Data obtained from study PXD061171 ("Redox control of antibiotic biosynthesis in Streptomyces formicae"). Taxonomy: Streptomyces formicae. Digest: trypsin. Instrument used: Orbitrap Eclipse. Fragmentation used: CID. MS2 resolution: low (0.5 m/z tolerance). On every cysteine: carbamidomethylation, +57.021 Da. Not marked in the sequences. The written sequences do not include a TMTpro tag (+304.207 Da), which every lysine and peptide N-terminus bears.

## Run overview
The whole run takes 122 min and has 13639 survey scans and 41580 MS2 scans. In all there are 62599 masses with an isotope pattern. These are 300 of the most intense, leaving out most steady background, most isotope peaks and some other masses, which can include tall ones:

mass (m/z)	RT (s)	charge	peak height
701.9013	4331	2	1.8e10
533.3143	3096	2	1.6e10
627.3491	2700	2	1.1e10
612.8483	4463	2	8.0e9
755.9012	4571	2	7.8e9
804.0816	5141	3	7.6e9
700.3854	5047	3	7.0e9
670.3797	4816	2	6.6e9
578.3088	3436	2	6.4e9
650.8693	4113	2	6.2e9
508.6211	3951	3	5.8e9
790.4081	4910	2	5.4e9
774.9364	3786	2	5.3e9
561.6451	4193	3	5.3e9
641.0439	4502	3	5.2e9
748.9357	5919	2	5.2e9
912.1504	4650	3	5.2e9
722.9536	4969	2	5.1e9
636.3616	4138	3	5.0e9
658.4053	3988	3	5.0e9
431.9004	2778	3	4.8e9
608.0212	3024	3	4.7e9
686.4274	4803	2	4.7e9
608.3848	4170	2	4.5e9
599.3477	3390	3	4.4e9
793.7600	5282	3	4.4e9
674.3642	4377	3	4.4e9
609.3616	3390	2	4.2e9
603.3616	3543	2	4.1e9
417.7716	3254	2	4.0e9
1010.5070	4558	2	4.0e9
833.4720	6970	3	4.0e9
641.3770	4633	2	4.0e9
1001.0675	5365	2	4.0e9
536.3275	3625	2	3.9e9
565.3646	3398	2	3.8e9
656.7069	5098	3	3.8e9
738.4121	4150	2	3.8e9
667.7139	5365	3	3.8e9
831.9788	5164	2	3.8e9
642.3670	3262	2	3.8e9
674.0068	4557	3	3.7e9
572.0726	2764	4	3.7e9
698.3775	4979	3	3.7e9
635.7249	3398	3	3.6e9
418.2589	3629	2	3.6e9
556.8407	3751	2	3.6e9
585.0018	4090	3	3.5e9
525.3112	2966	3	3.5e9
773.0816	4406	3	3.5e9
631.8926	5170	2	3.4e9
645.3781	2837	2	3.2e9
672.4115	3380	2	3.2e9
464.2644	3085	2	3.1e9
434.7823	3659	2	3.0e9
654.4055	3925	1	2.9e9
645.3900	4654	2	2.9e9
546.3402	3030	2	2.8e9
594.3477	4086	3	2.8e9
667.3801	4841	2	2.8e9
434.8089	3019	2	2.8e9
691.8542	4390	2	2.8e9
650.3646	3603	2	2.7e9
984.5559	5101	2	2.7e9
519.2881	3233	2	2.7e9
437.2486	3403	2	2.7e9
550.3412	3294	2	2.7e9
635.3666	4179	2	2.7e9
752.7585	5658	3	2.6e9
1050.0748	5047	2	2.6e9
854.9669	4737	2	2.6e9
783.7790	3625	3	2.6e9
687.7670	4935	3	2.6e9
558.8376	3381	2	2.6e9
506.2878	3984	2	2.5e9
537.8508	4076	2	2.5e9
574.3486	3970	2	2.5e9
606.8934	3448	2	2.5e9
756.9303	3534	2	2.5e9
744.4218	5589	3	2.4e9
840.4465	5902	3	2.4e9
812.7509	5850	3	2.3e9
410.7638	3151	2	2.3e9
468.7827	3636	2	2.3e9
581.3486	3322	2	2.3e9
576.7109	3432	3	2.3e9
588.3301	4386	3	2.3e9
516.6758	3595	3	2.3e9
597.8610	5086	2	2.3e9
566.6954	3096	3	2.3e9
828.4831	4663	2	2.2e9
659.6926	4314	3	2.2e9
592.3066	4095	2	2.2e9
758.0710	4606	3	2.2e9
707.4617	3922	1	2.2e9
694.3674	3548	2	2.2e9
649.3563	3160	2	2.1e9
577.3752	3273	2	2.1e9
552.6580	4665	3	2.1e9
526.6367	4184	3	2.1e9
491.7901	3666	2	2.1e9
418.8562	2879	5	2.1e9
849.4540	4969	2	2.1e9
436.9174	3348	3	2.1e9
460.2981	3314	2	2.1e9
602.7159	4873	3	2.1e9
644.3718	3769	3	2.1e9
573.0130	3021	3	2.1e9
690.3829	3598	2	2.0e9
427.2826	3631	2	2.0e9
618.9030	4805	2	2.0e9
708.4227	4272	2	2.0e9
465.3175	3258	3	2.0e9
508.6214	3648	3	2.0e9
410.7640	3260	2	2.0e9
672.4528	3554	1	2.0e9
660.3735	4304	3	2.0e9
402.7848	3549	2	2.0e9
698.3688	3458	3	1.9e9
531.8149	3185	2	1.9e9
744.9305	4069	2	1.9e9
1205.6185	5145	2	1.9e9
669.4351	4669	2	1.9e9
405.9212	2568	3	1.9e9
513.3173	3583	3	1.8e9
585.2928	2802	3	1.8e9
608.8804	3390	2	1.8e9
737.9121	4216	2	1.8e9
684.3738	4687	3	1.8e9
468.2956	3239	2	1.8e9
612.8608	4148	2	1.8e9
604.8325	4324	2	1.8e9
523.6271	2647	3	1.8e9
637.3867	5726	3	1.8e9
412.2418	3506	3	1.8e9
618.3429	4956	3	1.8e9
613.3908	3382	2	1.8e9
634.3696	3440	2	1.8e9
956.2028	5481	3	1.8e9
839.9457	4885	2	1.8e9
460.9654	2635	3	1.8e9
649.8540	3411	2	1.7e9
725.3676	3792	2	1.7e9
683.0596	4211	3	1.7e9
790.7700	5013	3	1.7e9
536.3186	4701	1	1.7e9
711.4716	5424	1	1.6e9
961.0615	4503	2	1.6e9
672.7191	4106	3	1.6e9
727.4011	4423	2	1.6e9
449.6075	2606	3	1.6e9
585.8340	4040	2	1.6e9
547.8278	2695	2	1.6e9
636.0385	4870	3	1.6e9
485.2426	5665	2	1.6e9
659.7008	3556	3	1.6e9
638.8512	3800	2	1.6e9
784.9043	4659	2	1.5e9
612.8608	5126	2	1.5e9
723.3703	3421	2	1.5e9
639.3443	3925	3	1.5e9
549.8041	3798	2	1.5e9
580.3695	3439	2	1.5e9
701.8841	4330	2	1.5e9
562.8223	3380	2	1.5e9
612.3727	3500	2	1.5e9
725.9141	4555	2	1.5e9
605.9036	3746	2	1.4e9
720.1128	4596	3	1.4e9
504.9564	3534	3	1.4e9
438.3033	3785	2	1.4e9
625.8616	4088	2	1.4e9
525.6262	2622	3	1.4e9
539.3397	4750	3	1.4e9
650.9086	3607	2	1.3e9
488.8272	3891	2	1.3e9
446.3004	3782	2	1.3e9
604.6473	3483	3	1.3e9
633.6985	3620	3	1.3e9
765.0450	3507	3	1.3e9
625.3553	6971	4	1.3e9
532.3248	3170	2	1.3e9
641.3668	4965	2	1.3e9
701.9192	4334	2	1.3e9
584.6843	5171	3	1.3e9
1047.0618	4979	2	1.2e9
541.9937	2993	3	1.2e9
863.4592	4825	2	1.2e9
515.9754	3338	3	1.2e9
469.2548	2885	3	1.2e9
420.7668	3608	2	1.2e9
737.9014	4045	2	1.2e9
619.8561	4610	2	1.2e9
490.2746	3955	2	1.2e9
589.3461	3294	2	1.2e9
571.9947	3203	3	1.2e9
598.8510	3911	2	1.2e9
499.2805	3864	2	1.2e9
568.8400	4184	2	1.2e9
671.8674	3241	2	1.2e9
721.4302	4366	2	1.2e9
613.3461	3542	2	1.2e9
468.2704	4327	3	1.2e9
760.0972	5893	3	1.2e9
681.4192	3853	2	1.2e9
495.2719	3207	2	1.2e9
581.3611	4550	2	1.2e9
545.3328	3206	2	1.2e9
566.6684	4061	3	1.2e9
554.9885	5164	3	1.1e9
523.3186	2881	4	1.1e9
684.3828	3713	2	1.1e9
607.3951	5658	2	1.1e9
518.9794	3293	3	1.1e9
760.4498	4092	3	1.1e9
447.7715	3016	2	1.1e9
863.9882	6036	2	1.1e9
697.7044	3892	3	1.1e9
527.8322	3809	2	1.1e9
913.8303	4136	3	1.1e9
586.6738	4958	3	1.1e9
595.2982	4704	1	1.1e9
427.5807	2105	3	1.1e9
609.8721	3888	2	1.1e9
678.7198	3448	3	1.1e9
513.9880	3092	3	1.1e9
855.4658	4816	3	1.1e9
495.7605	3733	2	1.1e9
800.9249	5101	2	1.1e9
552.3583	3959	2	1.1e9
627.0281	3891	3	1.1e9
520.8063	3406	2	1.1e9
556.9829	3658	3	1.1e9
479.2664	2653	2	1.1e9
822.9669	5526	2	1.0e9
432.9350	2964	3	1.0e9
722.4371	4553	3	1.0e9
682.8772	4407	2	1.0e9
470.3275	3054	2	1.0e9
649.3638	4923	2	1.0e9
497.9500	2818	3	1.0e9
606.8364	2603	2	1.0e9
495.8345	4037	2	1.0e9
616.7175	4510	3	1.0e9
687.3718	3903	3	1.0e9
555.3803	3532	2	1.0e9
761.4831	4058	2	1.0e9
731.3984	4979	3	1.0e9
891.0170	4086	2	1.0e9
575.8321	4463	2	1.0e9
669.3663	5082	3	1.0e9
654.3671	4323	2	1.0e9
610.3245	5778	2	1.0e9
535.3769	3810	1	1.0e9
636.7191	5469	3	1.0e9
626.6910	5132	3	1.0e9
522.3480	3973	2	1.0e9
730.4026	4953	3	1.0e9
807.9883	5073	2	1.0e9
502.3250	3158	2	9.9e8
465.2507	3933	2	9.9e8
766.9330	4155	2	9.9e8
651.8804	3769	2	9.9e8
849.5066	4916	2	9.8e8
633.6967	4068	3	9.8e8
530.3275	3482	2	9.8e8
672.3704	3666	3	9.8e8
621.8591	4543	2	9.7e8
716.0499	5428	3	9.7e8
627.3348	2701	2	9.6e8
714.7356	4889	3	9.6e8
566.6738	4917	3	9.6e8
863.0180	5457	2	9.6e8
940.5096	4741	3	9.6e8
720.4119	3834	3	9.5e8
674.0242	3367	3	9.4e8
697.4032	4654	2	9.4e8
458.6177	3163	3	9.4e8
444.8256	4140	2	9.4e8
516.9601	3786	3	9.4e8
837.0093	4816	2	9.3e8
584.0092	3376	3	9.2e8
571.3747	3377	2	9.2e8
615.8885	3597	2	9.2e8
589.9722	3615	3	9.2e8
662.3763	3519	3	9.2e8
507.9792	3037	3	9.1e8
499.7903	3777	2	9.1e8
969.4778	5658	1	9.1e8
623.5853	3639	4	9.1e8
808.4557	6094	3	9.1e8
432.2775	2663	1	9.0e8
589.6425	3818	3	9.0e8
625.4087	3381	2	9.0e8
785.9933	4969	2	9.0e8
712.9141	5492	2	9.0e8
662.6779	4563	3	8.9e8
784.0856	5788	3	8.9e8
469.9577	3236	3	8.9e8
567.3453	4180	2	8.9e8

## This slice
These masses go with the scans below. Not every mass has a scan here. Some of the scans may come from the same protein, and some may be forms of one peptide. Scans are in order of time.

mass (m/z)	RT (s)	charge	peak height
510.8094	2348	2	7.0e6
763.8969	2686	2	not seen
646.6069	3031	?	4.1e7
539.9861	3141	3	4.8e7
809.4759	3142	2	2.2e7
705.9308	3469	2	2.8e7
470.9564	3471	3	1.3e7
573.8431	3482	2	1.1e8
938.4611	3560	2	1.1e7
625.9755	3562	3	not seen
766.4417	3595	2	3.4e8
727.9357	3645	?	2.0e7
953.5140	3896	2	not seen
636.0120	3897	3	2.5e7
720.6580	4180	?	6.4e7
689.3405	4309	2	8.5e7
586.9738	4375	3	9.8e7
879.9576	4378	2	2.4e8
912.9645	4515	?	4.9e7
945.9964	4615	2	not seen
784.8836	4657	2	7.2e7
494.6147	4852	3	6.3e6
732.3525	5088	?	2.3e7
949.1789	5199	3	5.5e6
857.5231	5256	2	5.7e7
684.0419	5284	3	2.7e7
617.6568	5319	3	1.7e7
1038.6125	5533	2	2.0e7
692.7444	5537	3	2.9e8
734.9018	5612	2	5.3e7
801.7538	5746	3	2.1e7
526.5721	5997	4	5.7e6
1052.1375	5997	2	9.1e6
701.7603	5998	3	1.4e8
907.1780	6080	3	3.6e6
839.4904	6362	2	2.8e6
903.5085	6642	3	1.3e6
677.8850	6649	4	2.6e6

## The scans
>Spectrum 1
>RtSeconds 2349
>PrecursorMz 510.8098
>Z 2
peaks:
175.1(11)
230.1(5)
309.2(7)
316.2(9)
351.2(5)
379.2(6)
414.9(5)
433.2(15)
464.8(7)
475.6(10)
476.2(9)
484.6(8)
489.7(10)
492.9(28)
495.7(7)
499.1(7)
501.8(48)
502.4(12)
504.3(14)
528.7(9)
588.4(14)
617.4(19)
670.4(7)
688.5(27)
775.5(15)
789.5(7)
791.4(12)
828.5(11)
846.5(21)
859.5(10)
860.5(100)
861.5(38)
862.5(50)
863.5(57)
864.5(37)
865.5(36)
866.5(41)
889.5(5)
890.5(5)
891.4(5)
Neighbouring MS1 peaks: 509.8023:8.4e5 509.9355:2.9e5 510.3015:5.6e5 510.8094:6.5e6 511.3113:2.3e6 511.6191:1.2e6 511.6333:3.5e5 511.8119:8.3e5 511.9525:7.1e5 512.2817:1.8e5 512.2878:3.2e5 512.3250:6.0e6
Proposed peptide: QALASAR
Est. probability: 99%
Alternatives: none found
Ions assigned: 175.1 is y1+, 588.4 is y6+, 433.2 is b1+, 504.3 is b2+, 617.4 is b3+, 688.5 is b4+, 775.5 is b5+, 846.5 is b6+, 316.2 is y3-NH3+, 670.4 is b4-H2O+, 828.5 is b6-H2O+, 476.2 is a2+, 501.8 is parent-H2O++

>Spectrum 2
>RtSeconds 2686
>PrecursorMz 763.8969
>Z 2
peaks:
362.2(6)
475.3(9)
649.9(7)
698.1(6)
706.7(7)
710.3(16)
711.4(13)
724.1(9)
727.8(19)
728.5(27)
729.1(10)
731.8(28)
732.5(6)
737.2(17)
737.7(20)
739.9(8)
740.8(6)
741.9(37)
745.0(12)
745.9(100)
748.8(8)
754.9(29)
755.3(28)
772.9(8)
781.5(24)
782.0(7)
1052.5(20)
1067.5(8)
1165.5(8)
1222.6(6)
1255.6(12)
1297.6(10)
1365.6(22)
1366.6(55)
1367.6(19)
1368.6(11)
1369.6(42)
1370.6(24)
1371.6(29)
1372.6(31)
Proposed peptide: GIGNGSNYSTPR
Est. probability: 80%
Alternatives: none found
Ions assigned: 737.2 is y6+, 1052.5 is y10+, 1165.5 is y11+, 362.2 is b1+, 475.3 is b2+, 1067.5 is b8+, 1255.6 is b10+, 754.9 is parent-H2O++

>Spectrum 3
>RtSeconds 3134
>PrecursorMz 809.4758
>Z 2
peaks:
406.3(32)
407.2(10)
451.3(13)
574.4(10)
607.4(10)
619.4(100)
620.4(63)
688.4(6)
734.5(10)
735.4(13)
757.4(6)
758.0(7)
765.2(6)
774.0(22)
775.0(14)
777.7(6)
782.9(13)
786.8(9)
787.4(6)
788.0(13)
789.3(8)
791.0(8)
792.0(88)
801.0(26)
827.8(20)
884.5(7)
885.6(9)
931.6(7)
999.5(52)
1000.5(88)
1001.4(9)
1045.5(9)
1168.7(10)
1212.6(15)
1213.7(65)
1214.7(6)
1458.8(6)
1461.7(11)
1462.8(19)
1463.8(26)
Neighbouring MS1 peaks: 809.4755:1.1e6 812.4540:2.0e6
Proposed peptide: TPAGGPVDPAK
Est. probability: 99%
Alternatives: none found
Ions assigned: 451.3 is y1+, 619.4 is y3+, 734.5 is y4+, 1212.6 is y10+, 406.3 is b1+, 574.4 is b3+, 688.4 is b5+, 884.5 is b7+, 999.5 is b8+, 757.4 is a6+, 407.2 is b1+ isotope

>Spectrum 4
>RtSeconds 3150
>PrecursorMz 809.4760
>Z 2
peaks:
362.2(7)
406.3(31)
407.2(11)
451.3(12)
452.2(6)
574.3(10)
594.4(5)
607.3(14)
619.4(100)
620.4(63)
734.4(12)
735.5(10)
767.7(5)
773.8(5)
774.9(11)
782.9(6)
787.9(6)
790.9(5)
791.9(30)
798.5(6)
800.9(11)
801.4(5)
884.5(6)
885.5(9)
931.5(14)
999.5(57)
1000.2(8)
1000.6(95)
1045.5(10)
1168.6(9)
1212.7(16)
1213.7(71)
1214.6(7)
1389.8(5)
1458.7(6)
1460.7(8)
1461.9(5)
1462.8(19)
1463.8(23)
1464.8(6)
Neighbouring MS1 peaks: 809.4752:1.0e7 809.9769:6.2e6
The same precursor as scan 3 and at about the same time. Shared peaks include scan 3's b1+, b3+, b7+, b8+, y1+, y3+, y4+ and y10+.
Proposed peptide: TPAGGPVDPAK
Est. probability: 99%
Alternatives: none found
Ions assigned: 451.3 is y1+, 619.4 is y3+, 734.4 is y4+, 1212.7 is y10+, 607.3 is y10++, 406.3 is b1+, 574.3 is b3+, 884.5 is b7+, 999.5 is b8+, 407.2 is b1+ isotope

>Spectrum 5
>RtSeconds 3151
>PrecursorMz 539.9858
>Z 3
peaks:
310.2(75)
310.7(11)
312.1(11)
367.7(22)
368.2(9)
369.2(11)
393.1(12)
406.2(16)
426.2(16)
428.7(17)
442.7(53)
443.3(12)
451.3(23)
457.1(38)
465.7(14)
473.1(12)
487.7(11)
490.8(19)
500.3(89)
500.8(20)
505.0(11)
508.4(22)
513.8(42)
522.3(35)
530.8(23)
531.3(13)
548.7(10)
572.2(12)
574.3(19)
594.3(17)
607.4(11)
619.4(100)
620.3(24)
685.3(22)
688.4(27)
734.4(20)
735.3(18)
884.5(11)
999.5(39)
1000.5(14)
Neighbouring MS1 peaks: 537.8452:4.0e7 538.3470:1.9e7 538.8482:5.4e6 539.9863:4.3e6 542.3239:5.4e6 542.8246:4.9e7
The same neutral mass as scan 3, in a different charge state and at about the same time. Recurring here: that scan's b1+, b3+, b5+, b7+, b8+, y1+, y3+ and y4+.
Proposed peptide: TPAGGPVDPAK
Est. probability: 99%
Alternatives: none found
Ions assigned: 451.3 is y1+, 522.3 is y2+, 619.4 is y3+, 310.2 is y3++, 734.4 is y4+, 367.7 is y4++, 465.7 is y6++, 406.2 is b1+, 574.3 is b3+, 688.4 is b5+, 393.1 is b6++, 884.5 is b7+, 442.7 is b7++, 999.5 is b8+, 500.3 is b8++, 548.7 is b9++, 513.8 is y8-H2O++, 620.3 is y3+ isotope, 1000.5 is b8+ isotope

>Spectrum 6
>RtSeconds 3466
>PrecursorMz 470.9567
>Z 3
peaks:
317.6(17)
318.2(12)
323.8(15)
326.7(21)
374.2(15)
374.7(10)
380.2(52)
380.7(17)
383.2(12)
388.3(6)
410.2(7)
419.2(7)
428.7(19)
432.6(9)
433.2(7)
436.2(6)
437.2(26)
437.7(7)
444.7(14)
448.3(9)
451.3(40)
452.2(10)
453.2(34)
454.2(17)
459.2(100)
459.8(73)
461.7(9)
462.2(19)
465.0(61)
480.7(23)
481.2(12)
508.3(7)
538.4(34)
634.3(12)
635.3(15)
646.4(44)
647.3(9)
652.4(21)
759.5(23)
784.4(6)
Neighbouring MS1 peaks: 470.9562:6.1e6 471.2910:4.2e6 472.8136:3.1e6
Proposed peptide: NLNLNSK
Est. probability: 99%
Alternatives: none found
Ions assigned: 451.3 is y1+, 538.4 is y2+, 652.4 is y3+, 326.7 is y3++, 383.2 is y4++, 419.2 is b1+, 646.4 is b3+, 759.5 is b4+, 380.2 is b4++, 437.2 is b5++, 480.7 is b6++, 433.2 is y1-H2O+, 634.3 is y3-H2O+, 465.0 is parent-H2O+++, 452.2 is y1+ isotope, 647.3 is b3+ isotope

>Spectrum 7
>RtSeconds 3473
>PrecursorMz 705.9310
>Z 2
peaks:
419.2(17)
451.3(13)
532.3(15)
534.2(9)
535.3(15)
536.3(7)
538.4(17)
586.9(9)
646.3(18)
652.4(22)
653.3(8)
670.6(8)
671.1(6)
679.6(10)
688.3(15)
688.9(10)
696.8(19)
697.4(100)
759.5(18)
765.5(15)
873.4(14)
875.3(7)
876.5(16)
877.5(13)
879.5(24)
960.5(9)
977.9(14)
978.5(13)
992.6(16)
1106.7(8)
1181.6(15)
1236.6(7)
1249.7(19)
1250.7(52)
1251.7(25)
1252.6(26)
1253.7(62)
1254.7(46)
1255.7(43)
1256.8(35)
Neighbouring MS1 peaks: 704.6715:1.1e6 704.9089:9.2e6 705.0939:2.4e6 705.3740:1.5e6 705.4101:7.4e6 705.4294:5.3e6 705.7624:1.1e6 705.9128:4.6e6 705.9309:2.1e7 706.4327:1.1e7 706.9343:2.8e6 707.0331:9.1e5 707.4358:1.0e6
The same neutral mass as scan 6, at another charge and at about the same time. Shared peaks include scan 6's b1+, b3+, b4+, y1+, y2+ and y3+.
Proposed peptide: NLNLNSK
Est. probability: 99%
Alternatives: none found
Ions assigned: 451.3 is y1+, 538.4 is y2+, 652.4 is y3+, 765.5 is y4+, 879.5 is y5+, 992.6 is y6+, 419.2 is b1+, 532.3 is b2+, 646.3 is b3+, 759.5 is b4+, 873.4 is b5+, 960.5 is b6+, 696.8 is parent-H2O++, 653.3 is y3+ isotope

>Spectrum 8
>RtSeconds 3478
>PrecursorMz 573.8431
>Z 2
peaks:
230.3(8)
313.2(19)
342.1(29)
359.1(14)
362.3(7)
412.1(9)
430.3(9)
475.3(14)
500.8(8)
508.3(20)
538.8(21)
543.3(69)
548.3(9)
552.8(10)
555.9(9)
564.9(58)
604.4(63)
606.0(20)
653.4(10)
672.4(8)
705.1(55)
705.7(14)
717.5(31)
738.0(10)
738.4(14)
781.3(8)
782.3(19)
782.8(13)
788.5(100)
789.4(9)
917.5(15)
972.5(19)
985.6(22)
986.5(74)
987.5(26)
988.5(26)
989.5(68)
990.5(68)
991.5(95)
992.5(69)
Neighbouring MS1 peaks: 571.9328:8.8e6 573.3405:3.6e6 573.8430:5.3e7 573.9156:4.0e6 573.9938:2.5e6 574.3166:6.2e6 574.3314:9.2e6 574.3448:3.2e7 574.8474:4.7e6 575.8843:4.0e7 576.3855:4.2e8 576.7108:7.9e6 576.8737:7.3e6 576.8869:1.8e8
Proposed peptide: GLELAPSR
Est. probability: 99%
Alternatives: none found
Ions assigned: 359.1 is y3+, 430.3 is y4+, 543.3 is y5+, 672.4 is y6+, 362.3 is b1+, 475.3 is b2+, 604.4 is b3+, 717.5 is b4+, 788.5 is b5+, 972.5 is b7+, 342.1 is y3-NH3+, 564.9 is parent-H2O++, 789.4 is b5+ isotope

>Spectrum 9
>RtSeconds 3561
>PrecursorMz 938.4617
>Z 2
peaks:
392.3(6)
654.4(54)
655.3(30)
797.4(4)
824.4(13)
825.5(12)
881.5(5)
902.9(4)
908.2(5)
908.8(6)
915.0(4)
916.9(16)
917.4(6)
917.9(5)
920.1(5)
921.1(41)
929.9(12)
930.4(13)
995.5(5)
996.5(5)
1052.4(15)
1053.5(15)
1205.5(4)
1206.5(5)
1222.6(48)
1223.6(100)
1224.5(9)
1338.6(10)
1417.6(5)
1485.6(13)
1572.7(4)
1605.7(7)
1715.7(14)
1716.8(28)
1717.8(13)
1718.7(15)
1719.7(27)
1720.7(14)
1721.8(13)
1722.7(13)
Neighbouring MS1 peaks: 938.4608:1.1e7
Proposed peptide: SFDGIGNGSNYSTPR
Est. probability: 85%
Alternatives: none found
Ions assigned: 1052.4 is y10+, 1222.6 is y12+, 392.3 is b1+, 654.4 is b3+, 1205.5 is y12-NH3+, 1485.6 is b12-H2O+, 824.4 is y7+ or b5+, 930.4 is parent-NH3++, 655.3 is b3+ isotope

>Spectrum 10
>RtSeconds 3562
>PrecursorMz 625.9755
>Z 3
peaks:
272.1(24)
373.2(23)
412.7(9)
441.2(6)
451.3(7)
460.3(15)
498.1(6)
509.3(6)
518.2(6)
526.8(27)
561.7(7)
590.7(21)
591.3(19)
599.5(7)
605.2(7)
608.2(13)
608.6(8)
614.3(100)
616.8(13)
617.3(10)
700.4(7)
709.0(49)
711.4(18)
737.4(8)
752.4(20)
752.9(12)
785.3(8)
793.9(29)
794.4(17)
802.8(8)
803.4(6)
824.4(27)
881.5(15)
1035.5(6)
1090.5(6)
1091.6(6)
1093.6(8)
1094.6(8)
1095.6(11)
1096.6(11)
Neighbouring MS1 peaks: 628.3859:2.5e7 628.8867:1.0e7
Proposed peptide: SFDGIGNGSNYSTPR
Est. probability: 98%
Alternatives: none found
Ions assigned: 272.1 is y2+, 373.2 is y3+, 460.3 is y4+, 737.4 is y6+, 412.7 is y7++, 441.2 is y8++, 711.4 is b4+, 709.0 is b11++, 752.4 is b12++, 802.8 is b13++, 793.9 is b13-H2O++, 526.8 is y10++ or b8++, 824.4 is y7+ or b5+, 881.5 is b6+ or y8+

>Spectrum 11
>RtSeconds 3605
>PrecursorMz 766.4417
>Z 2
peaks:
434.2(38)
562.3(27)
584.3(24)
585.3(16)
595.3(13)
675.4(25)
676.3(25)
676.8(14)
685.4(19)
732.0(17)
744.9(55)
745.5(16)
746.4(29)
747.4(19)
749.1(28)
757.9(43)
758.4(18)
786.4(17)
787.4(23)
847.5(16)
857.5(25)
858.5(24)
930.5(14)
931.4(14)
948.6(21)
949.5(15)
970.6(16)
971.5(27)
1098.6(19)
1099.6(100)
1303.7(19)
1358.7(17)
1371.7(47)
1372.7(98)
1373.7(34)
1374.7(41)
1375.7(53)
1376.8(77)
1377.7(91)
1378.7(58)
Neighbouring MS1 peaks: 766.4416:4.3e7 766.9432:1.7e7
Proposed peptide: EGALATTPLQAR
Est. probability: 99%
Alternatives: none found
Ions assigned: 584.3 is y5+, 685.4 is y6+, 786.4 is y7+, 857.5 is y8+, 970.6 is y9+, 1098.6 is y11+, 434.2 is b1+, 562.3 is b3+, 675.4 is b4+, 746.4 is b5+, 847.5 is b6+, 948.6 is b7+, 930.5 is b7-H2O+, 757.9 is parent-H2O++, 758.4 is parent-NH3++, 949.5 is b7+ isotope

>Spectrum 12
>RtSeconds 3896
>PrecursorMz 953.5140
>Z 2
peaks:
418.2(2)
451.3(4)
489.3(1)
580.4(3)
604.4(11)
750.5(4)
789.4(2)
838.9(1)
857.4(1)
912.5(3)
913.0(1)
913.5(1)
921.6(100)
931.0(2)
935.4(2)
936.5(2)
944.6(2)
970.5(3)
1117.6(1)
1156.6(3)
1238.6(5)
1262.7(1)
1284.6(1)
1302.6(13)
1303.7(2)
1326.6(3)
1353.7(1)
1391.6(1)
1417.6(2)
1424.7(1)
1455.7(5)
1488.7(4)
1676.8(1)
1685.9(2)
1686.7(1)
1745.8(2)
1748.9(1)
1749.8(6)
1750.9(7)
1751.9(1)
Proposed peptide: LADGQM[+15.9949]GYGLEK
Est. probability: 99%
Alternatives: none found
Ions assigned: 451.3 is y1+, 580.4 is y2+, 750.5 is y4+, 970.5 is y6+, 1302.6 is y9+, 1488.7 is y11+, 418.2 is b1+, 489.3 is b2+, 604.4 is b3+, 789.4 is b5+, 936.5 is b6+, 1156.6 is b8+, 1326.6 is b10+, 1455.7 is b11+, 1284.6 is y9-H2O+, 1303.7 is y9+ isotope

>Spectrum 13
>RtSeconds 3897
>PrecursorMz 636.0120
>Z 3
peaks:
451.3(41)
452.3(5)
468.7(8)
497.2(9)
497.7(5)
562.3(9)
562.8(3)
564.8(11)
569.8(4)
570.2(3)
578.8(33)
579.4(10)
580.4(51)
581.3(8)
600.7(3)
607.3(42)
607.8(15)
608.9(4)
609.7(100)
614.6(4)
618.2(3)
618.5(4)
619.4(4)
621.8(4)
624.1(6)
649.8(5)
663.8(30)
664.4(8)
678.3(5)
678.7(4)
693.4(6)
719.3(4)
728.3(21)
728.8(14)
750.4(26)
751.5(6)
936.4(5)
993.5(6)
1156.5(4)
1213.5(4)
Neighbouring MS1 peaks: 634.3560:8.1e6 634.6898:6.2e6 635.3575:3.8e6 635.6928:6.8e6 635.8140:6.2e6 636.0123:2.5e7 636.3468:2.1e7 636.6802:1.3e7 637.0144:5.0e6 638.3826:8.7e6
Same neutral mass as scan 12, in a different charge state and at about the same time. Shared peaks include that scan's b6+, b8+, y1+, y2+ and y4+.
Proposed peptide: LADGQM[+15.9949]GYGLEK
Est. probability: 99%
Alternatives: none found
Ions assigned: 451.3 is y1+, 580.4 is y2+, 693.4 is y3+, 750.4 is y4+, 936.4 is b6+, 468.7 is b6++, 993.5 is b7+, 497.2 is b7++, 1156.5 is b8+, 578.8 is b8++, 1213.5 is b9+, 607.3 is b9++, 663.8 is b10++, 728.3 is b11++, 562.3 is y2-H2O+, 569.8 is b8-H2O++, 452.3 is y1+ isotope, 581.3 is y2+ isotope, 751.5 is y4+ isotope

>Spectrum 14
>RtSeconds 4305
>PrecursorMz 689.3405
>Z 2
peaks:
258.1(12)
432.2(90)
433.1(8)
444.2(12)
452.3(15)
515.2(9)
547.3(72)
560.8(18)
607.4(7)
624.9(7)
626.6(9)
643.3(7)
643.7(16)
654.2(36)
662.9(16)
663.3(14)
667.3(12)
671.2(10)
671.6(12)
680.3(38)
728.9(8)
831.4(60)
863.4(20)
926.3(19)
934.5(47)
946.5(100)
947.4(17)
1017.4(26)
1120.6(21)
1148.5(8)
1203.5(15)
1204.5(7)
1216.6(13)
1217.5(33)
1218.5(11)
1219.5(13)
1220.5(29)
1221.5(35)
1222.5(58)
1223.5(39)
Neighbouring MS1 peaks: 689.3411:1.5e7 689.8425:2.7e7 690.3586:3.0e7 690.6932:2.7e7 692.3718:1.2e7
Proposed peptide: FTYDDAWR
Est. probability: 99%
Alternatives: none found
Ions assigned: 432.2 is y3+, 547.3 is y4+, 926.3 is y7+, 452.3 is b1+, 831.4 is b4+, 946.5 is b5+, 1017.4 is b6+, 1203.5 is b7+, 680.3 is parent-H2O++, 433.1 is y3+ isotope, 947.4 is b5+ isotope, 1204.5 is b7+ isotope

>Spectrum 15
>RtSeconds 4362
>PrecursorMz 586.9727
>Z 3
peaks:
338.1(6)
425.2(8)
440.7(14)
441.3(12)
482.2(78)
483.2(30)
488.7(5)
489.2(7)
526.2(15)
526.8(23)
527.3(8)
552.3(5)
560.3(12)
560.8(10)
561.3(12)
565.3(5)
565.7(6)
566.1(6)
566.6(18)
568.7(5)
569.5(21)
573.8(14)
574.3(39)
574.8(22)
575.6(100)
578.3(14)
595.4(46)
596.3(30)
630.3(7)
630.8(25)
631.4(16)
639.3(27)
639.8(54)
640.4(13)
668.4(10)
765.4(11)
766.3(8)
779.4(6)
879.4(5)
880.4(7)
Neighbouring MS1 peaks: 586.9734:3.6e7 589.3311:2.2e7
Proposed peptide: SWSNTNGLLGSYR
Est. probability: 99%
Alternatives: none found
Ions assigned: 338.1 is y2+, 425.2 is y3+, 482.2 is y4+, 595.4 is y5+, 765.4 is y7+, 879.4 is y8+, 578.3 is b2+, 779.4 is b4+, 880.4 is b5+, 526.2 is b7++, 639.8 is b9++, 560.3 is b2-H2O+, 488.7 is b6-H2O++, 573.8 is b8-H2O++, 630.3 is b9-H2O++, 440.7 is y8++ or b5++, 483.2 is y4+ isotope

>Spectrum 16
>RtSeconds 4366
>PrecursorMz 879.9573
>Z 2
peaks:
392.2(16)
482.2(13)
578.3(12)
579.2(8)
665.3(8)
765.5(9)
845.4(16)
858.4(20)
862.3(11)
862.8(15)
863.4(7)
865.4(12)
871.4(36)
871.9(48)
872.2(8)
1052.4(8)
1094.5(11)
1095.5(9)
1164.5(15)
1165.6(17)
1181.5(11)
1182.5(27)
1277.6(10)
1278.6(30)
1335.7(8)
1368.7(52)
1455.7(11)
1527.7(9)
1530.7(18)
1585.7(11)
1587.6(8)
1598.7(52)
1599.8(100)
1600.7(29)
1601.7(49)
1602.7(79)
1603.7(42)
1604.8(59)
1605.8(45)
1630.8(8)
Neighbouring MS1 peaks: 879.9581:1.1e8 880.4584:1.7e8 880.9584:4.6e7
The same neutral mass as scan 15, in a different charge state and at about the same time. Shared peaks include that scan's b2+, y4+ and y7+.
Proposed peptide: SWSNTNGLLGSYR
Est. probability: 90%
Alternatives: none found
Ions assigned: 482.2 is y4+, 765.5 is y7+, 1094.5 is y10+, 1181.5 is y11+, 392.2 is b1+, 578.3 is b2+, 665.3 is b3+, 1164.5 is b8+, 1277.6 is b9+, 862.3 is b5-H2O+, 871.4 is parent-H2O++, 871.9 is parent-NH3++, 1095.5 is y10+ isotope

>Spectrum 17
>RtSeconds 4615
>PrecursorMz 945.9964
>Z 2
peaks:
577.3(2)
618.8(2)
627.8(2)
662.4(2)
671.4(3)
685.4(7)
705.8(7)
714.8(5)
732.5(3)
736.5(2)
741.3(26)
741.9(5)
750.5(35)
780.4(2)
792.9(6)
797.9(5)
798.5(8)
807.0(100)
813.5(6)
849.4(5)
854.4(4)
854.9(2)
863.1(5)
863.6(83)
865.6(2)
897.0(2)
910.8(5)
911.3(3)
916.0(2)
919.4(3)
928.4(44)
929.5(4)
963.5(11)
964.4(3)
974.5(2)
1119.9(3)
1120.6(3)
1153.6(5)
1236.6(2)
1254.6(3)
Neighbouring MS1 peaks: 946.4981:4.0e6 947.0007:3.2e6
Proposed peptide: SVGHQDPGATSSALLF
Est. probability: 99%
Alternatives: none found
Ions assigned: 963.5 is y10+, 685.4 is b4+, 813.5 is b5+, 928.4 is b6+, 1153.6 is b9+, 1254.6 is b10+, 807.0 is b14++, 863.6 is b15++, 1236.6 is b10-H2O+, 741.3 is y15-H2O++ or b13-H2O++, 750.5 is y15++ or b13++, 929.5 is b6+ isotope, 964.4 is y10+ isotope

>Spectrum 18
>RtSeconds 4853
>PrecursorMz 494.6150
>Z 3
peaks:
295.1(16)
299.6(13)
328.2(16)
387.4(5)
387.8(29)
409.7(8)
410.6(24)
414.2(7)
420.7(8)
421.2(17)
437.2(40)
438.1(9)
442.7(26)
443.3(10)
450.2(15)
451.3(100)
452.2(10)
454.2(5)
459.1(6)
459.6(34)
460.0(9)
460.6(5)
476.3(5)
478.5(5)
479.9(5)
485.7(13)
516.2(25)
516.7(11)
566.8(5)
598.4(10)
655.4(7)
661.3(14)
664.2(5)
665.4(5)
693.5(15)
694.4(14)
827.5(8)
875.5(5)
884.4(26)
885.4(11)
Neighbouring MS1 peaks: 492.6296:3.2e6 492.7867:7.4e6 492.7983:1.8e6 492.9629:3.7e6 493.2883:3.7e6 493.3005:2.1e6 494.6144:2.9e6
Proposed peptide: LMDYGFK
Est. probability: 90%
Alternatives: none found
Ions assigned: 451.3 is y1+, 598.4 is y2+, 655.4 is y3+, 328.2 is y3++, 409.7 is y4++, 664.2 is b3+, 827.5 is b4+, 414.2 is b4++, 884.4 is b5+, 442.7 is b5++, 516.2 is b6++, 452.2 is y1+ isotope, 885.4 is b5+ isotope

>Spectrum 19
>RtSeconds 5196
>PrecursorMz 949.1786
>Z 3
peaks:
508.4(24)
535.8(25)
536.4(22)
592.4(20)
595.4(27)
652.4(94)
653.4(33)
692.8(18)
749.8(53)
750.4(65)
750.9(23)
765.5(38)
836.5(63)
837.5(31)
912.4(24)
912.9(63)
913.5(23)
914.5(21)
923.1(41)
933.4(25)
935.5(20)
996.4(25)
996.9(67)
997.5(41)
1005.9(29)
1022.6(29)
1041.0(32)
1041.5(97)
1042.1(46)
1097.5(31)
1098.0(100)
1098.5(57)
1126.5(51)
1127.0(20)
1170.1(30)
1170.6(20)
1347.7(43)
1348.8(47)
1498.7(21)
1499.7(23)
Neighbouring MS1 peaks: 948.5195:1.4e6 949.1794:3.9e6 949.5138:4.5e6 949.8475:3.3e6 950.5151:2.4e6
Proposed peptide: ETGMPIHIAEDPLDSVALGSGK
Est. probability: 99%
Alternatives: none found
Ions assigned: 508.4 is y2+, 595.4 is y3+, 652.4 is y4+, 765.5 is y5+, 836.5 is y6+, 935.5 is y7+, 1022.6 is y8+, 1347.7 is y11+, 592.4 is b3+, 933.4 is b6+, 535.8 is b7++, 692.8 is b10++, 1498.7 is b11+, 750.4 is b11++, 912.9 is b14++, 1005.9 is b16++, 1041.5 is b17++, 1098.0 is b18++, 1126.5 is b19++, 1170.1 is b20++, 996.4 is b16-H2O++, 653.4 is y4+ isotope, 837.5 is y6+ isotope, 1499.7 is b11+ isotope

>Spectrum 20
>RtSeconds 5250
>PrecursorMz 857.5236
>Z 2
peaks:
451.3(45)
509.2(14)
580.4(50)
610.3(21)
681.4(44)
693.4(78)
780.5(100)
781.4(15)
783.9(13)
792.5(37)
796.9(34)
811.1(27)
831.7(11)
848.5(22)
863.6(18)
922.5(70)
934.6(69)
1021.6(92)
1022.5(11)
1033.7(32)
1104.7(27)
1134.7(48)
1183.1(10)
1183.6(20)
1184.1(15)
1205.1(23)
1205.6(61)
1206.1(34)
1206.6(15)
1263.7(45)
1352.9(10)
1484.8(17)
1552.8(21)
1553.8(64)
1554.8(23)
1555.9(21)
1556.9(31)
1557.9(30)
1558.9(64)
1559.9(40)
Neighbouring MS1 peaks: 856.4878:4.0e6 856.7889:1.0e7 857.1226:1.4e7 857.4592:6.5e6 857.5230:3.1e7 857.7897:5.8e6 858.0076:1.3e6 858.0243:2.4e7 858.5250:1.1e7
Proposed peptide: GFTAVAAVIEK
Est. probability: 99%
Alternatives: none found
Ions assigned: 451.3 is y1+, 580.4 is y2+, 693.4 is y3+, 792.5 is y4+, 863.6 is y5+, 934.6 is y6+, 1033.7 is y7+, 1104.7 is y8+, 1205.6 is y9+, 1352.9 is y10+, 509.2 is b2+, 610.3 is b3+, 681.4 is b4+, 780.5 is b5+, 922.5 is b7+, 1021.6 is b8+, 1134.7 is b9+, 1263.7 is b10+, 848.5 is parent-H2O++, 781.4 is b5+ isotope, 1022.5 is b8+ isotope

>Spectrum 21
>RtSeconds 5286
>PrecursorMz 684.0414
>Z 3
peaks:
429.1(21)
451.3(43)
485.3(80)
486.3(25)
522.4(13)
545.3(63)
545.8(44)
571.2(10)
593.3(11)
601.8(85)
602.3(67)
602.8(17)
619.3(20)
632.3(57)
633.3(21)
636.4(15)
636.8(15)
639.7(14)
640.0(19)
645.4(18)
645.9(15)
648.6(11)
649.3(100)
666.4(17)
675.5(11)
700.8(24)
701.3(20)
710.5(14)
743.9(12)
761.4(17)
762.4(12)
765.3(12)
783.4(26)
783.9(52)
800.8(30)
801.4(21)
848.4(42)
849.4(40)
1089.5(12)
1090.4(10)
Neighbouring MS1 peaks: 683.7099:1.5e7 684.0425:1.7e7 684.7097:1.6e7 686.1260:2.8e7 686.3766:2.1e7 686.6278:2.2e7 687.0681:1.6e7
Proposed peptide: LVLDGTDAISEFPVNR
Est. probability: 90%
Alternatives: none found
Ions assigned: 485.3 is y4+, 632.3 is y5+, 761.4 is y6+, 848.4 is y7+, 1089.5 is b8+, 545.3 is b8++, 601.8 is b9++, 645.4 is b10++, 783.9 is b12++, 636.4 is b10-H2O++, 486.3 is y4+ isotope, 633.3 is y5+ isotope

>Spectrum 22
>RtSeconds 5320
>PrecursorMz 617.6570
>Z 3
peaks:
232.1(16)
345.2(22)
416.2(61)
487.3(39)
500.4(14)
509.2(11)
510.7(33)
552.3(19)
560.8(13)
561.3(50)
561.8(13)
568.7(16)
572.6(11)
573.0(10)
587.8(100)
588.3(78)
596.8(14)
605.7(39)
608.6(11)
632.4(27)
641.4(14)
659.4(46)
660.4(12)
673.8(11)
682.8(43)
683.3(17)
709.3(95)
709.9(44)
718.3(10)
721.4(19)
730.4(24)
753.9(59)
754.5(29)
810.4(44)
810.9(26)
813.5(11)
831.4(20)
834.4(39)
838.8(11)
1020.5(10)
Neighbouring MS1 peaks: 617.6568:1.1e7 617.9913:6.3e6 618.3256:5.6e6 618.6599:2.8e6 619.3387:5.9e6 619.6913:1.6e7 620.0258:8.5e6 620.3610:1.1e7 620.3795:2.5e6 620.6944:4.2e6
Proposed peptide: DDGELWTAATAALGR
Est. probability: 99%
Alternatives: none found
Ions assigned: 232.1 is y2+, 345.2 is y3+, 416.2 is y4+, 487.3 is y5+, 588.3 is y6+, 659.4 is y7+, 730.4 is y8+, 831.4 is y9+, 509.2 is y10++, 721.4 is b4+, 834.4 is b5+, 1020.5 is b6+, 561.3 is b7++, 596.8 is b8++, 632.4 is b9++, 682.8 is b10++, 718.3 is b11++, 753.9 is b12++, 810.4 is b13++, 838.8 is b14++, 641.4 is y7-H2O+, 500.4 is y10-H2O++, 552.3 is b7-H2O++, 587.8 is b8-H2O++, 673.8 is b10-H2O++, 709.3 is b11-H2O++, 660.4 is y7+ isotope

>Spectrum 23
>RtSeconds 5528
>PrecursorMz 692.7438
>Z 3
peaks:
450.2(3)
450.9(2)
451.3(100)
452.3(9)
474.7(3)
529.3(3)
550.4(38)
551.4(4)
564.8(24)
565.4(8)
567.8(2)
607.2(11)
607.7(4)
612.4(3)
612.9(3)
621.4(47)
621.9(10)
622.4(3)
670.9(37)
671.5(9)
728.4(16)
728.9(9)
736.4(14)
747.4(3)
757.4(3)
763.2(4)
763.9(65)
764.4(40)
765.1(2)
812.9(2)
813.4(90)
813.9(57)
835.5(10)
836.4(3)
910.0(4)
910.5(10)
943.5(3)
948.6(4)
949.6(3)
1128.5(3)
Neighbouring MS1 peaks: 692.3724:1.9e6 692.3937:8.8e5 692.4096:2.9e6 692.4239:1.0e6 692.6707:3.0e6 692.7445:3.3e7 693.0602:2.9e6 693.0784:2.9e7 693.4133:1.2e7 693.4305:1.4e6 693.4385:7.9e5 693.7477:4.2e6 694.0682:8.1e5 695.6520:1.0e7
Proposed peptide: AIEEPVNAIVDAVK
Est. probability: 99%
Alternatives: none found
Ions assigned: 451.3 is y1+, 550.4 is y2+, 621.4 is y3+, 736.4 is y4+, 835.5 is y5+, 948.6 is y6+, 474.7 is y6++, 567.8 is y8++, 747.4 is b4+, 943.5 is b6+, 529.3 is b7++, 1128.5 is b8+, 564.8 is b8++, 670.9 is b10++, 728.4 is b11++, 763.9 is b12++, 813.4 is b13++, 612.4 is b9-H2O++, 452.3 is y1+ isotope, 551.4 is y2+ isotope, 836.4 is y5+ isotope

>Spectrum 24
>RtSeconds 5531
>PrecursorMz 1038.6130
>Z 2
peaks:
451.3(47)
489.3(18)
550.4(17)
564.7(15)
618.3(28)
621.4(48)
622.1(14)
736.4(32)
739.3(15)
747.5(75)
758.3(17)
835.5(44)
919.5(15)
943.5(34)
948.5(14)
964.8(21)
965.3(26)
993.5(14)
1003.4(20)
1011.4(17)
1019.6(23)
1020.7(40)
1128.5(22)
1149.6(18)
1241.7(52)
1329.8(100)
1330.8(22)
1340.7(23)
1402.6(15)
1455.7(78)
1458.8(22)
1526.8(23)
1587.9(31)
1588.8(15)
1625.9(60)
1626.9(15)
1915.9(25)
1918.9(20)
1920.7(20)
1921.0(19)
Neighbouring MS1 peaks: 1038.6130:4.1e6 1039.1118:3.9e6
The same neutral mass as scan 23, at another charge and at about the same time. Recurring here: scan 23's b6+, b8+, y1+, y2+, y3+, y4+, y5+ and y6+.
Proposed peptide: AIEEPVNAIVDAVK
Est. probability: 99%
Alternatives: none found
Ions assigned: 451.3 is y1+, 550.4 is y2+, 621.4 is y3+, 736.4 is y4+, 835.5 is y5+, 948.5 is y6+, 1019.6 is y7+, 1329.8 is y10+, 1458.8 is y11+, 1587.9 is y12+, 489.3 is b2+, 618.3 is b3+, 747.5 is b4+, 943.5 is b6+, 1128.5 is b8+, 1241.7 is b9+, 1340.7 is b10+, 1455.7 is b11+, 1526.8 is b12+, 1625.9 is b13+, 1330.8 is y10+ isotope, 1588.8 is y12+ isotope, 1626.9 is b13+ isotope

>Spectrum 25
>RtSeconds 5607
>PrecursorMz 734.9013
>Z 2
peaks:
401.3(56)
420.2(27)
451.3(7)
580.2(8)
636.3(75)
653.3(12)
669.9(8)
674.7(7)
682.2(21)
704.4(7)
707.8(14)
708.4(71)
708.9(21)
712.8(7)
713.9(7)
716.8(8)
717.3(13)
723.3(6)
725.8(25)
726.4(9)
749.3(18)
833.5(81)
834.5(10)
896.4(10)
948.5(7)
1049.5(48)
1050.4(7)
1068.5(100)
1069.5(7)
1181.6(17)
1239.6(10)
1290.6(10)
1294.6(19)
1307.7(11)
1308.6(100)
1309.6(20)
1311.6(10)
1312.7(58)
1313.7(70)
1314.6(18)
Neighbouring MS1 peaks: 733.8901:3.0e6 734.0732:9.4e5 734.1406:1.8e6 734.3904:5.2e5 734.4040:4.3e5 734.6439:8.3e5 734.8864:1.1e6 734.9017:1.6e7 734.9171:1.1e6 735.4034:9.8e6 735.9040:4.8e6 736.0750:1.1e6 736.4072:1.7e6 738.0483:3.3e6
Proposed peptide: DTDLFGDLLR
Est. probability: 99%
Alternatives: none found
Ions assigned: 401.3 is y3+, 833.5 is y7+, 948.5 is y8+, 1049.5 is y9+, 420.2 is b1+, 636.3 is b3+, 749.3 is b4+, 896.4 is b5+, 1068.5 is b7+, 1181.6 is b8+, 1294.6 is b9+, 725.8 is parent-H2O++, 834.5 is y7+ isotope, 1069.5 is b7+ isotope

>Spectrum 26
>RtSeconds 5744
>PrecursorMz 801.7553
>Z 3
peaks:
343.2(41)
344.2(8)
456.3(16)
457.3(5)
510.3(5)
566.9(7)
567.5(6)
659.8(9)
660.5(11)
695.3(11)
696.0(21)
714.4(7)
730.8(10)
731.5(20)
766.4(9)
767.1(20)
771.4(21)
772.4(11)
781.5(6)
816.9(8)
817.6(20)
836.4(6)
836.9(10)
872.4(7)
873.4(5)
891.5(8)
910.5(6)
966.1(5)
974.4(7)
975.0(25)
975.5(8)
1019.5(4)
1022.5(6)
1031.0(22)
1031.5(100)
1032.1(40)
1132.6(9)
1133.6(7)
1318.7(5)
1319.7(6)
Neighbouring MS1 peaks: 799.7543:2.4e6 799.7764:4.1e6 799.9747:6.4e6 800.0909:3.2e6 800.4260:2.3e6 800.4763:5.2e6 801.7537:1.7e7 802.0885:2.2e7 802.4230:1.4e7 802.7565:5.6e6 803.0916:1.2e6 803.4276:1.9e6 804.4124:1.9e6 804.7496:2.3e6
Proposed peptide: EGAETVGALWAAATGEEIPAR
Est. probability: 90%
Alternatives: none found
Ions assigned: 343.2 is y3+, 456.3 is y4+, 714.4 is y6+, 771.4 is y7+, 872.4 is y8+, 891.5 is b6+, 1019.5 is b8+, 510.3 is b8++, 1132.6 is b9+, 566.9 is b9++, 1318.7 is b10+, 659.8 is b10++, 695.3 is b11++, 730.8 is b12++, 766.4 is b13++, 816.9 is b14++, 910.5 is b16++, 975.0 is b17++, 1031.5 is b18++, 836.4 is b15-H2O++, 457.3 is y4+ isotope, 772.4 is y7+ isotope, 1133.6 is b9+ isotope

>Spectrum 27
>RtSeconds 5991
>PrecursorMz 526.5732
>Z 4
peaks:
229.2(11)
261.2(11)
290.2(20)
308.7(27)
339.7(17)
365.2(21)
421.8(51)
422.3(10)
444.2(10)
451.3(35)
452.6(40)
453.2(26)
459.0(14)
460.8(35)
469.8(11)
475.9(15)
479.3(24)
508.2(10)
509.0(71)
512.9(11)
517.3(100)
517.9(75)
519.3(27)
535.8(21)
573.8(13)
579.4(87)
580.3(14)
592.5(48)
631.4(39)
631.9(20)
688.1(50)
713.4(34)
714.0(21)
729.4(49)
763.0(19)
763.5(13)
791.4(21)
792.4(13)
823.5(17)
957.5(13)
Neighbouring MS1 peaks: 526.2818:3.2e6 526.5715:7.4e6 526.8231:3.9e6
Proposed peptide: DVPIIDLINQVQK
Est. probability: 99%
Alternatives: none found
Ions assigned: 451.3 is y1+, 579.4 is y2+, 290.2 is y2++, 460.8 is y5++, 517.3 is y6++, 573.8 is y7++, 631.4 is y8++, 688.1 is y9++, 519.3 is b2+, 729.4 is b4+, 957.5 is b6+, 479.3 is b6++, 535.8 is b7++, 592.5 is b8++, 713.4 is b10++, 763.0 is b11++, 580.3 is y2+ isotope

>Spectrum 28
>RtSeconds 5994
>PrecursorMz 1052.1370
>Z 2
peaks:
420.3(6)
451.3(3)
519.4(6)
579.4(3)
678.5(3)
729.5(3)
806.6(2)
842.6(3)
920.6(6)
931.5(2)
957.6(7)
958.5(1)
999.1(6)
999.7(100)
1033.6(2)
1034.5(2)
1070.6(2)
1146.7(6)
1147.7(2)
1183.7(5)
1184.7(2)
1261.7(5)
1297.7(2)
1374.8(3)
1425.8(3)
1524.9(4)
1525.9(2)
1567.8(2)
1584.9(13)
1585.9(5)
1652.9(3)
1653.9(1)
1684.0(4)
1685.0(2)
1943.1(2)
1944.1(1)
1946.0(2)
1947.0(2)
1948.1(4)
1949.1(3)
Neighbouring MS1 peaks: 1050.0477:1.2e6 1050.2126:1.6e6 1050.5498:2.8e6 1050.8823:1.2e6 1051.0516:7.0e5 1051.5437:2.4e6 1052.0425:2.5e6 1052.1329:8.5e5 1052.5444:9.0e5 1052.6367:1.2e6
The same neutral mass as scan 27, in a different charge state and at about the same time. Recurring here: scan 27's b2+, b4+, b6+, y1+ and y2+.
Proposed peptide: DVPIIDLINQVQK
Est. probability: 99%
Alternatives: none found
Ions assigned: 451.3 is y1+, 579.4 is y2+, 678.5 is y3+, 806.6 is y4+, 920.6 is y5+, 1033.6 is y6+, 1146.7 is y7+, 1261.7 is y8+, 1374.8 is y9+, 1584.9 is y11+, 1684.0 is y12+, 420.3 is b1+, 519.4 is b2+, 729.5 is b4+, 842.6 is b5+, 957.6 is b6+, 1070.6 is b7+, 1183.7 is b8+, 1297.7 is b9+, 1425.8 is b10+, 1524.9 is b11+, 1652.9 is b12+, 958.5 is b6+ isotope, 1034.5 is y6+ isotope, 1147.7 is y7+ isotope, 1184.7 is b8+ isotope, 1525.9 is b11+ isotope, 1585.9 is y11+ isotope, 1653.9 is b12+ isotope, 1685.0 is y12+ isotope

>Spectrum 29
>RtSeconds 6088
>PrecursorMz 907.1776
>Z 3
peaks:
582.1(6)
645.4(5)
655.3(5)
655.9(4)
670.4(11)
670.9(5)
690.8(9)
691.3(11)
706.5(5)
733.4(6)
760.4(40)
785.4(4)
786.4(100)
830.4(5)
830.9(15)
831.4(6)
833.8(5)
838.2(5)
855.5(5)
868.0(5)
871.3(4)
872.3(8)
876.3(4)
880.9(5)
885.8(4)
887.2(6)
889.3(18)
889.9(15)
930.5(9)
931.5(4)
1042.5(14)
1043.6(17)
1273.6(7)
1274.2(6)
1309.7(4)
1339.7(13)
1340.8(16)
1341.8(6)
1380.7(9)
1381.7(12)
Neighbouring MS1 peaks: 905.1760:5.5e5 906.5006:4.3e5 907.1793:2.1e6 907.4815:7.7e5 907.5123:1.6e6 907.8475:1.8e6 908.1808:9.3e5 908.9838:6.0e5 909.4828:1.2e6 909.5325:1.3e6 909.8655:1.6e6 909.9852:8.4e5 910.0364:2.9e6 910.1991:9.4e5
Proposed peptide: QVLEGVSYEAPSIPIVSTLTGVR
Est. probability: 90%
Alternatives: none found
Ions assigned: 733.4 is y7+, 1042.5 is y10+, 1339.7 is y13+, 670.4 is y13++, 645.4 is b3+, 831.4 is b5+, 930.5 is b6+, 1309.7 is b9+, 1380.7 is b10+, 690.8 is b10++, 830.4 is b13-H2O++, 931.5 is b6+ isotope

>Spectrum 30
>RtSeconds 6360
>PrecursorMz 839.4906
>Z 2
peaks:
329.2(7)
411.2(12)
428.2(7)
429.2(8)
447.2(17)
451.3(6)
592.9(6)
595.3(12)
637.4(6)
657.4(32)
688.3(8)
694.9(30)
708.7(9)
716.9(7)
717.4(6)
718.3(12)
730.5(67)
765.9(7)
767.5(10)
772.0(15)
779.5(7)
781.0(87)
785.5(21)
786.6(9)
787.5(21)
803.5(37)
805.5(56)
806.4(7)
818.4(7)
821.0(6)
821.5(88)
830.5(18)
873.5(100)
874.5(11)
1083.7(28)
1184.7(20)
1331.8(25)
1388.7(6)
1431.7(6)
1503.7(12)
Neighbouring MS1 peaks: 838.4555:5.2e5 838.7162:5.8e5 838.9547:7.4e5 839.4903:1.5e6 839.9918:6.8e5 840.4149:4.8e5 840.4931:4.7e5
Proposed peptide: LIDNIPLTFGATV
Est. probability: 99%
Alternatives: none found
Ions assigned: 595.3 is y6+, 805.5 is y8+, 873.5 is b5+, 1083.7 is b7+, 1184.7 is b8+, 1331.8 is b9+, 1388.7 is b10+, 329.2 is y4-H2O+, 787.5 is y8-H2O+, 830.5 is parent-H2O++, 806.4 is y8+ isotope, 874.5 is b5+ isotope

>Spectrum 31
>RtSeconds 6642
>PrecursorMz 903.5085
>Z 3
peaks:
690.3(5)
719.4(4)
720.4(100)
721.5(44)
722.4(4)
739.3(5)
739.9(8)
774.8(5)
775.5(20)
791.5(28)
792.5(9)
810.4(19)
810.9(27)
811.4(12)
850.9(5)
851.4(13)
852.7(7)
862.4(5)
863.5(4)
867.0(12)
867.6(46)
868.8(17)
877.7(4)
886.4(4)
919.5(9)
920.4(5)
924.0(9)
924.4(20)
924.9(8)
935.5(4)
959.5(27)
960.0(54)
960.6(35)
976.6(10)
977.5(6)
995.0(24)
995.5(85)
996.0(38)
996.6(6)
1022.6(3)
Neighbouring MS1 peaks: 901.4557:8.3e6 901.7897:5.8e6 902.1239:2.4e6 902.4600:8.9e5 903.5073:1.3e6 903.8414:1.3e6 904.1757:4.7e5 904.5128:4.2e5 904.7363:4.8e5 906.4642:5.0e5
Proposed peptide: FADALLTGVDAVAALGGAAPGDK
Est. probability: 90%
Alternatives: none found
Ions assigned: 720.4 is y4+, 791.5 is y5+, 862.4 is y6+, 919.5 is y7+, 976.6 is y8+, 935.5 is b6+, 739.9 is b12++, 810.9 is b14++, 867.0 is b15++, 924.4 is b17++, 960.0 is b18++, 995.5 is b19++, 721.5 is y4+ isotope, 792.5 is y5+ isotope, 920.4 is y7+ isotope, 977.5 is y8+ isotope

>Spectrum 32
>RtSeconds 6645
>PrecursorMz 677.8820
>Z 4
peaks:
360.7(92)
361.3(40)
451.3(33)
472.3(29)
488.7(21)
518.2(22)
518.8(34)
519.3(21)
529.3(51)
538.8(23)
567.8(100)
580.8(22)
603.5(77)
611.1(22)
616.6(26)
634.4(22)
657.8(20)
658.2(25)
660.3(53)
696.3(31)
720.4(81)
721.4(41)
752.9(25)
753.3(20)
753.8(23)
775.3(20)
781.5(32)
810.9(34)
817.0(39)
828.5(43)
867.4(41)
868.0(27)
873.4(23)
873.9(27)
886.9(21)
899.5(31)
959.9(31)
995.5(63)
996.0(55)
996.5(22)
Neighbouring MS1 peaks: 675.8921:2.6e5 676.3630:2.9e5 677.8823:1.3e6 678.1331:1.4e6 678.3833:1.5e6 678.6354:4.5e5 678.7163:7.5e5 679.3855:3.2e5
Same neutral mass as scan 31, at another charge and at about the same time. Shared peaks include scan 31's b14++, b15++, b18++, b19++ and y4+.
Proposed peptide: FADALLTGVDAVAALGGAAPGDK
Est. probability: 60%
Alternatives: none found
Ions assigned: 451.3 is y1+, 720.4 is y4+, 488.7 is y8++, 580.8 is y10++, 616.6 is y11++, 775.3 is b13++, 810.9 is b14++, 867.4 is b15++, 959.9 is b18++, 995.5 is b19++, 721.4 is y4+ isotope

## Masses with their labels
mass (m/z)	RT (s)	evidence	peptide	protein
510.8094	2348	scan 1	QALASAR	Malonyl CoA-acyl carrier protein transacylase (A0A291QLM9)
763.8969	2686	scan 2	GIGNGSNYSTPR (uncertain)	D-alanyl-D-alanine carboxypeptidase (A0A291QCF1), if the peptide is right
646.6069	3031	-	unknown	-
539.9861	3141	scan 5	TPAGGPVDPAK	2',3'-cyclic-nucleotide 2'-phosphodiesterase (A0A291Q5V7)
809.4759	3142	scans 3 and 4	TPAGGPVDPAK	2',3'-cyclic-nucleotide 2'-phosphodiesterase (A0A291Q5V7)
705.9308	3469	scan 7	NLNLNSK	D-alanyl-D-alanine carboxypeptidase (A0A291QCF1)
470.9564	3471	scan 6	NLNLNSK	D-alanyl-D-alanine carboxypeptidase (A0A291QCF1)
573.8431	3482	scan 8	GLELAPSR	DUF5107 domain-containing protein (A0A291QJF6)
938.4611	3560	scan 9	SFDGIGNGSNYSTPR	D-alanyl-D-alanine carboxypeptidase (A0A291QCF1)
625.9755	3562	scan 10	SFDGIGNGSNYSTPR	D-alanyl-D-alanine carboxypeptidase (A0A291QCF1)
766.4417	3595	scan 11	EGALATTPLQAR	Phosphoenolpyruvate-dihydroxyacetone phosphotransferase, ADP-binding subunit DhaL (A0A291Q251)
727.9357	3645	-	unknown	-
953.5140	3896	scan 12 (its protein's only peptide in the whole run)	LADGQM[+15.9949]GYGLEK	Multicopper oxidase (A0A291QKH4) (rests on one peptide)
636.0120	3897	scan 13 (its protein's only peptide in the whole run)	LADGQM[+15.9949]GYGLEK	Multicopper oxidase (A0A291QKH4) (rests on one peptide)
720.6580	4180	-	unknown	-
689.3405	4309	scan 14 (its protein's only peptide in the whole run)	FTYDDAWR	UPF0303 protein KY5_3006 (A0A291Q9B4) (rests on one peptide)
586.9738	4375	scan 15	SWSNTNGLLGSYR	D-alanyl-D-alanine carboxypeptidase (A0A291QCF1)
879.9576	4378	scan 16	SWSNTNGLLGSYR	D-alanyl-D-alanine carboxypeptidase (A0A291QCF1)
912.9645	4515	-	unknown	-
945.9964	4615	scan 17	SVGHQDPGATSSALLF	Phosphoenolpyruvate-dihydroxyacetone phosphotransferase, ADP-binding subunit DhaL (A0A291Q251)
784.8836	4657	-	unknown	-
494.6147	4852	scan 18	LMDYGFK	D-alanyl-D-alanine carboxypeptidase (A0A291QCF1)
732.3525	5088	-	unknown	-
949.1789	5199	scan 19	ETGMPIHIAEDPLDSVALGSGK	mreB
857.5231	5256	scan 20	GFTAVAAVIEK	Phosphoenolpyruvate-dihydroxyacetone phosphotransferase, ADP-binding subunit DhaL (A0A291Q251)
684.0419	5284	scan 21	LVLDGTDAISEFPVNR	Malonyl CoA-acyl carrier protein transacylase (A0A291QLM9)
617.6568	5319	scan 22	DDGELWTAATAALGR	DUF5107 domain-containing protein (A0A291QJF6)
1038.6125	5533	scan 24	AIEEPVNAIVDAVK	mreB
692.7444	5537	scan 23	AIEEPVNAIVDAVK	mreB
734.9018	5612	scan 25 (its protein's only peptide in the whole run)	DTDLFGDLLR	Asparagine--tRNA ligase related protein (A0A291Q1Z2) (rests on one peptide)
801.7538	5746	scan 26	EGAETVGALWAAATGEEIPAR	DUF5107 domain-containing protein (A0A291QJF6)
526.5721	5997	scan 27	DVPIIDLINQVQK	2',3'-cyclic-nucleotide 2'-phosphodiesterase (A0A291Q5V7)
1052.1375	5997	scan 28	DVPIIDLINQVQK	2',3'-cyclic-nucleotide 2'-phosphodiesterase (A0A291Q5V7)
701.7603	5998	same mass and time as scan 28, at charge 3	DVPIIDLINQVQK	2',3'-cyclic-nucleotide 2'-phosphodiesterase (A0A291Q5V7)
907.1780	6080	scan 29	QVLEGVSYEAPSIPIVSTLTGVR	Malonyl CoA-acyl carrier protein transacylase (A0A291QLM9)
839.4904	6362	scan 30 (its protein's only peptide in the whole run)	LIDNIPLTFGATV	panC (rests on one peptide)
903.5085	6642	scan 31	FADALLTGVDAVAALGGAAPGDK	Phosphoenolpyruvate-dihydroxyacetone phosphotransferase, ADP-binding subunit DhaL (A0A291Q251)
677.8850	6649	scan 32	FADALLTGVDAVAALGGAAPGDK (uncertain)	Phosphoenolpyruvate-dihydroxyacetone phosphotransferase, ADP-binding subunit DhaL (A0A291Q251), if the peptide is right

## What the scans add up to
- Scans 1, 21 and 29: 3 peptides of Malonyl CoA-acyl carrier protein transacylase (KY5_7337, A0A291QLM9). These scans cover residues 333-339, 3296-3311 and 4005-4027 of its 6718 residues.
- Scans 3, 4, 5, 27 and 28: 2 peptides of 2',3'-cyclic-nucleotide 2'-phosphodiesterase (KY5_1974, A0A291Q5V7). These scans cover residues 391-403 and 477-487 of its 600 residues.
- Scans 6, 7, 9, 10, 15, 16 and 18: 4 peptides of D-alanyl-D-alanine carboxypeptidase (KY5_4136c, A0A291QCF1). These scans cover residues 85-91, 176-190, 229-241 and 289-295 of its 297 residues. Scan 2 may belong here too.
- Scans 8, 22 and 26: 3 peptides of DUF5107 domain-containing protein (KY5_6833, A0A291QJF6). These scans cover residues 505-512, 549-563 and 627-647 of its 657 residues.
- Scans 11, 17, 20 and 31: 4 peptides of Phosphoenolpyruvate-dihydroxyacetone phosphotransferase, ADP-binding subunit DhaL (KY5_0812, A0A291Q251). These scans cover residues 44-54, 105-127, 153-164 and 175-190 of its 208 residues. Scan 32 may belong here too.
- Scans 19, 23 and 24: 2 peptides of Cell shape-determining protein MreB (mreB, A0A291Q8E6). These scans cover residues 249-262 and 300-321 of its 339 residues.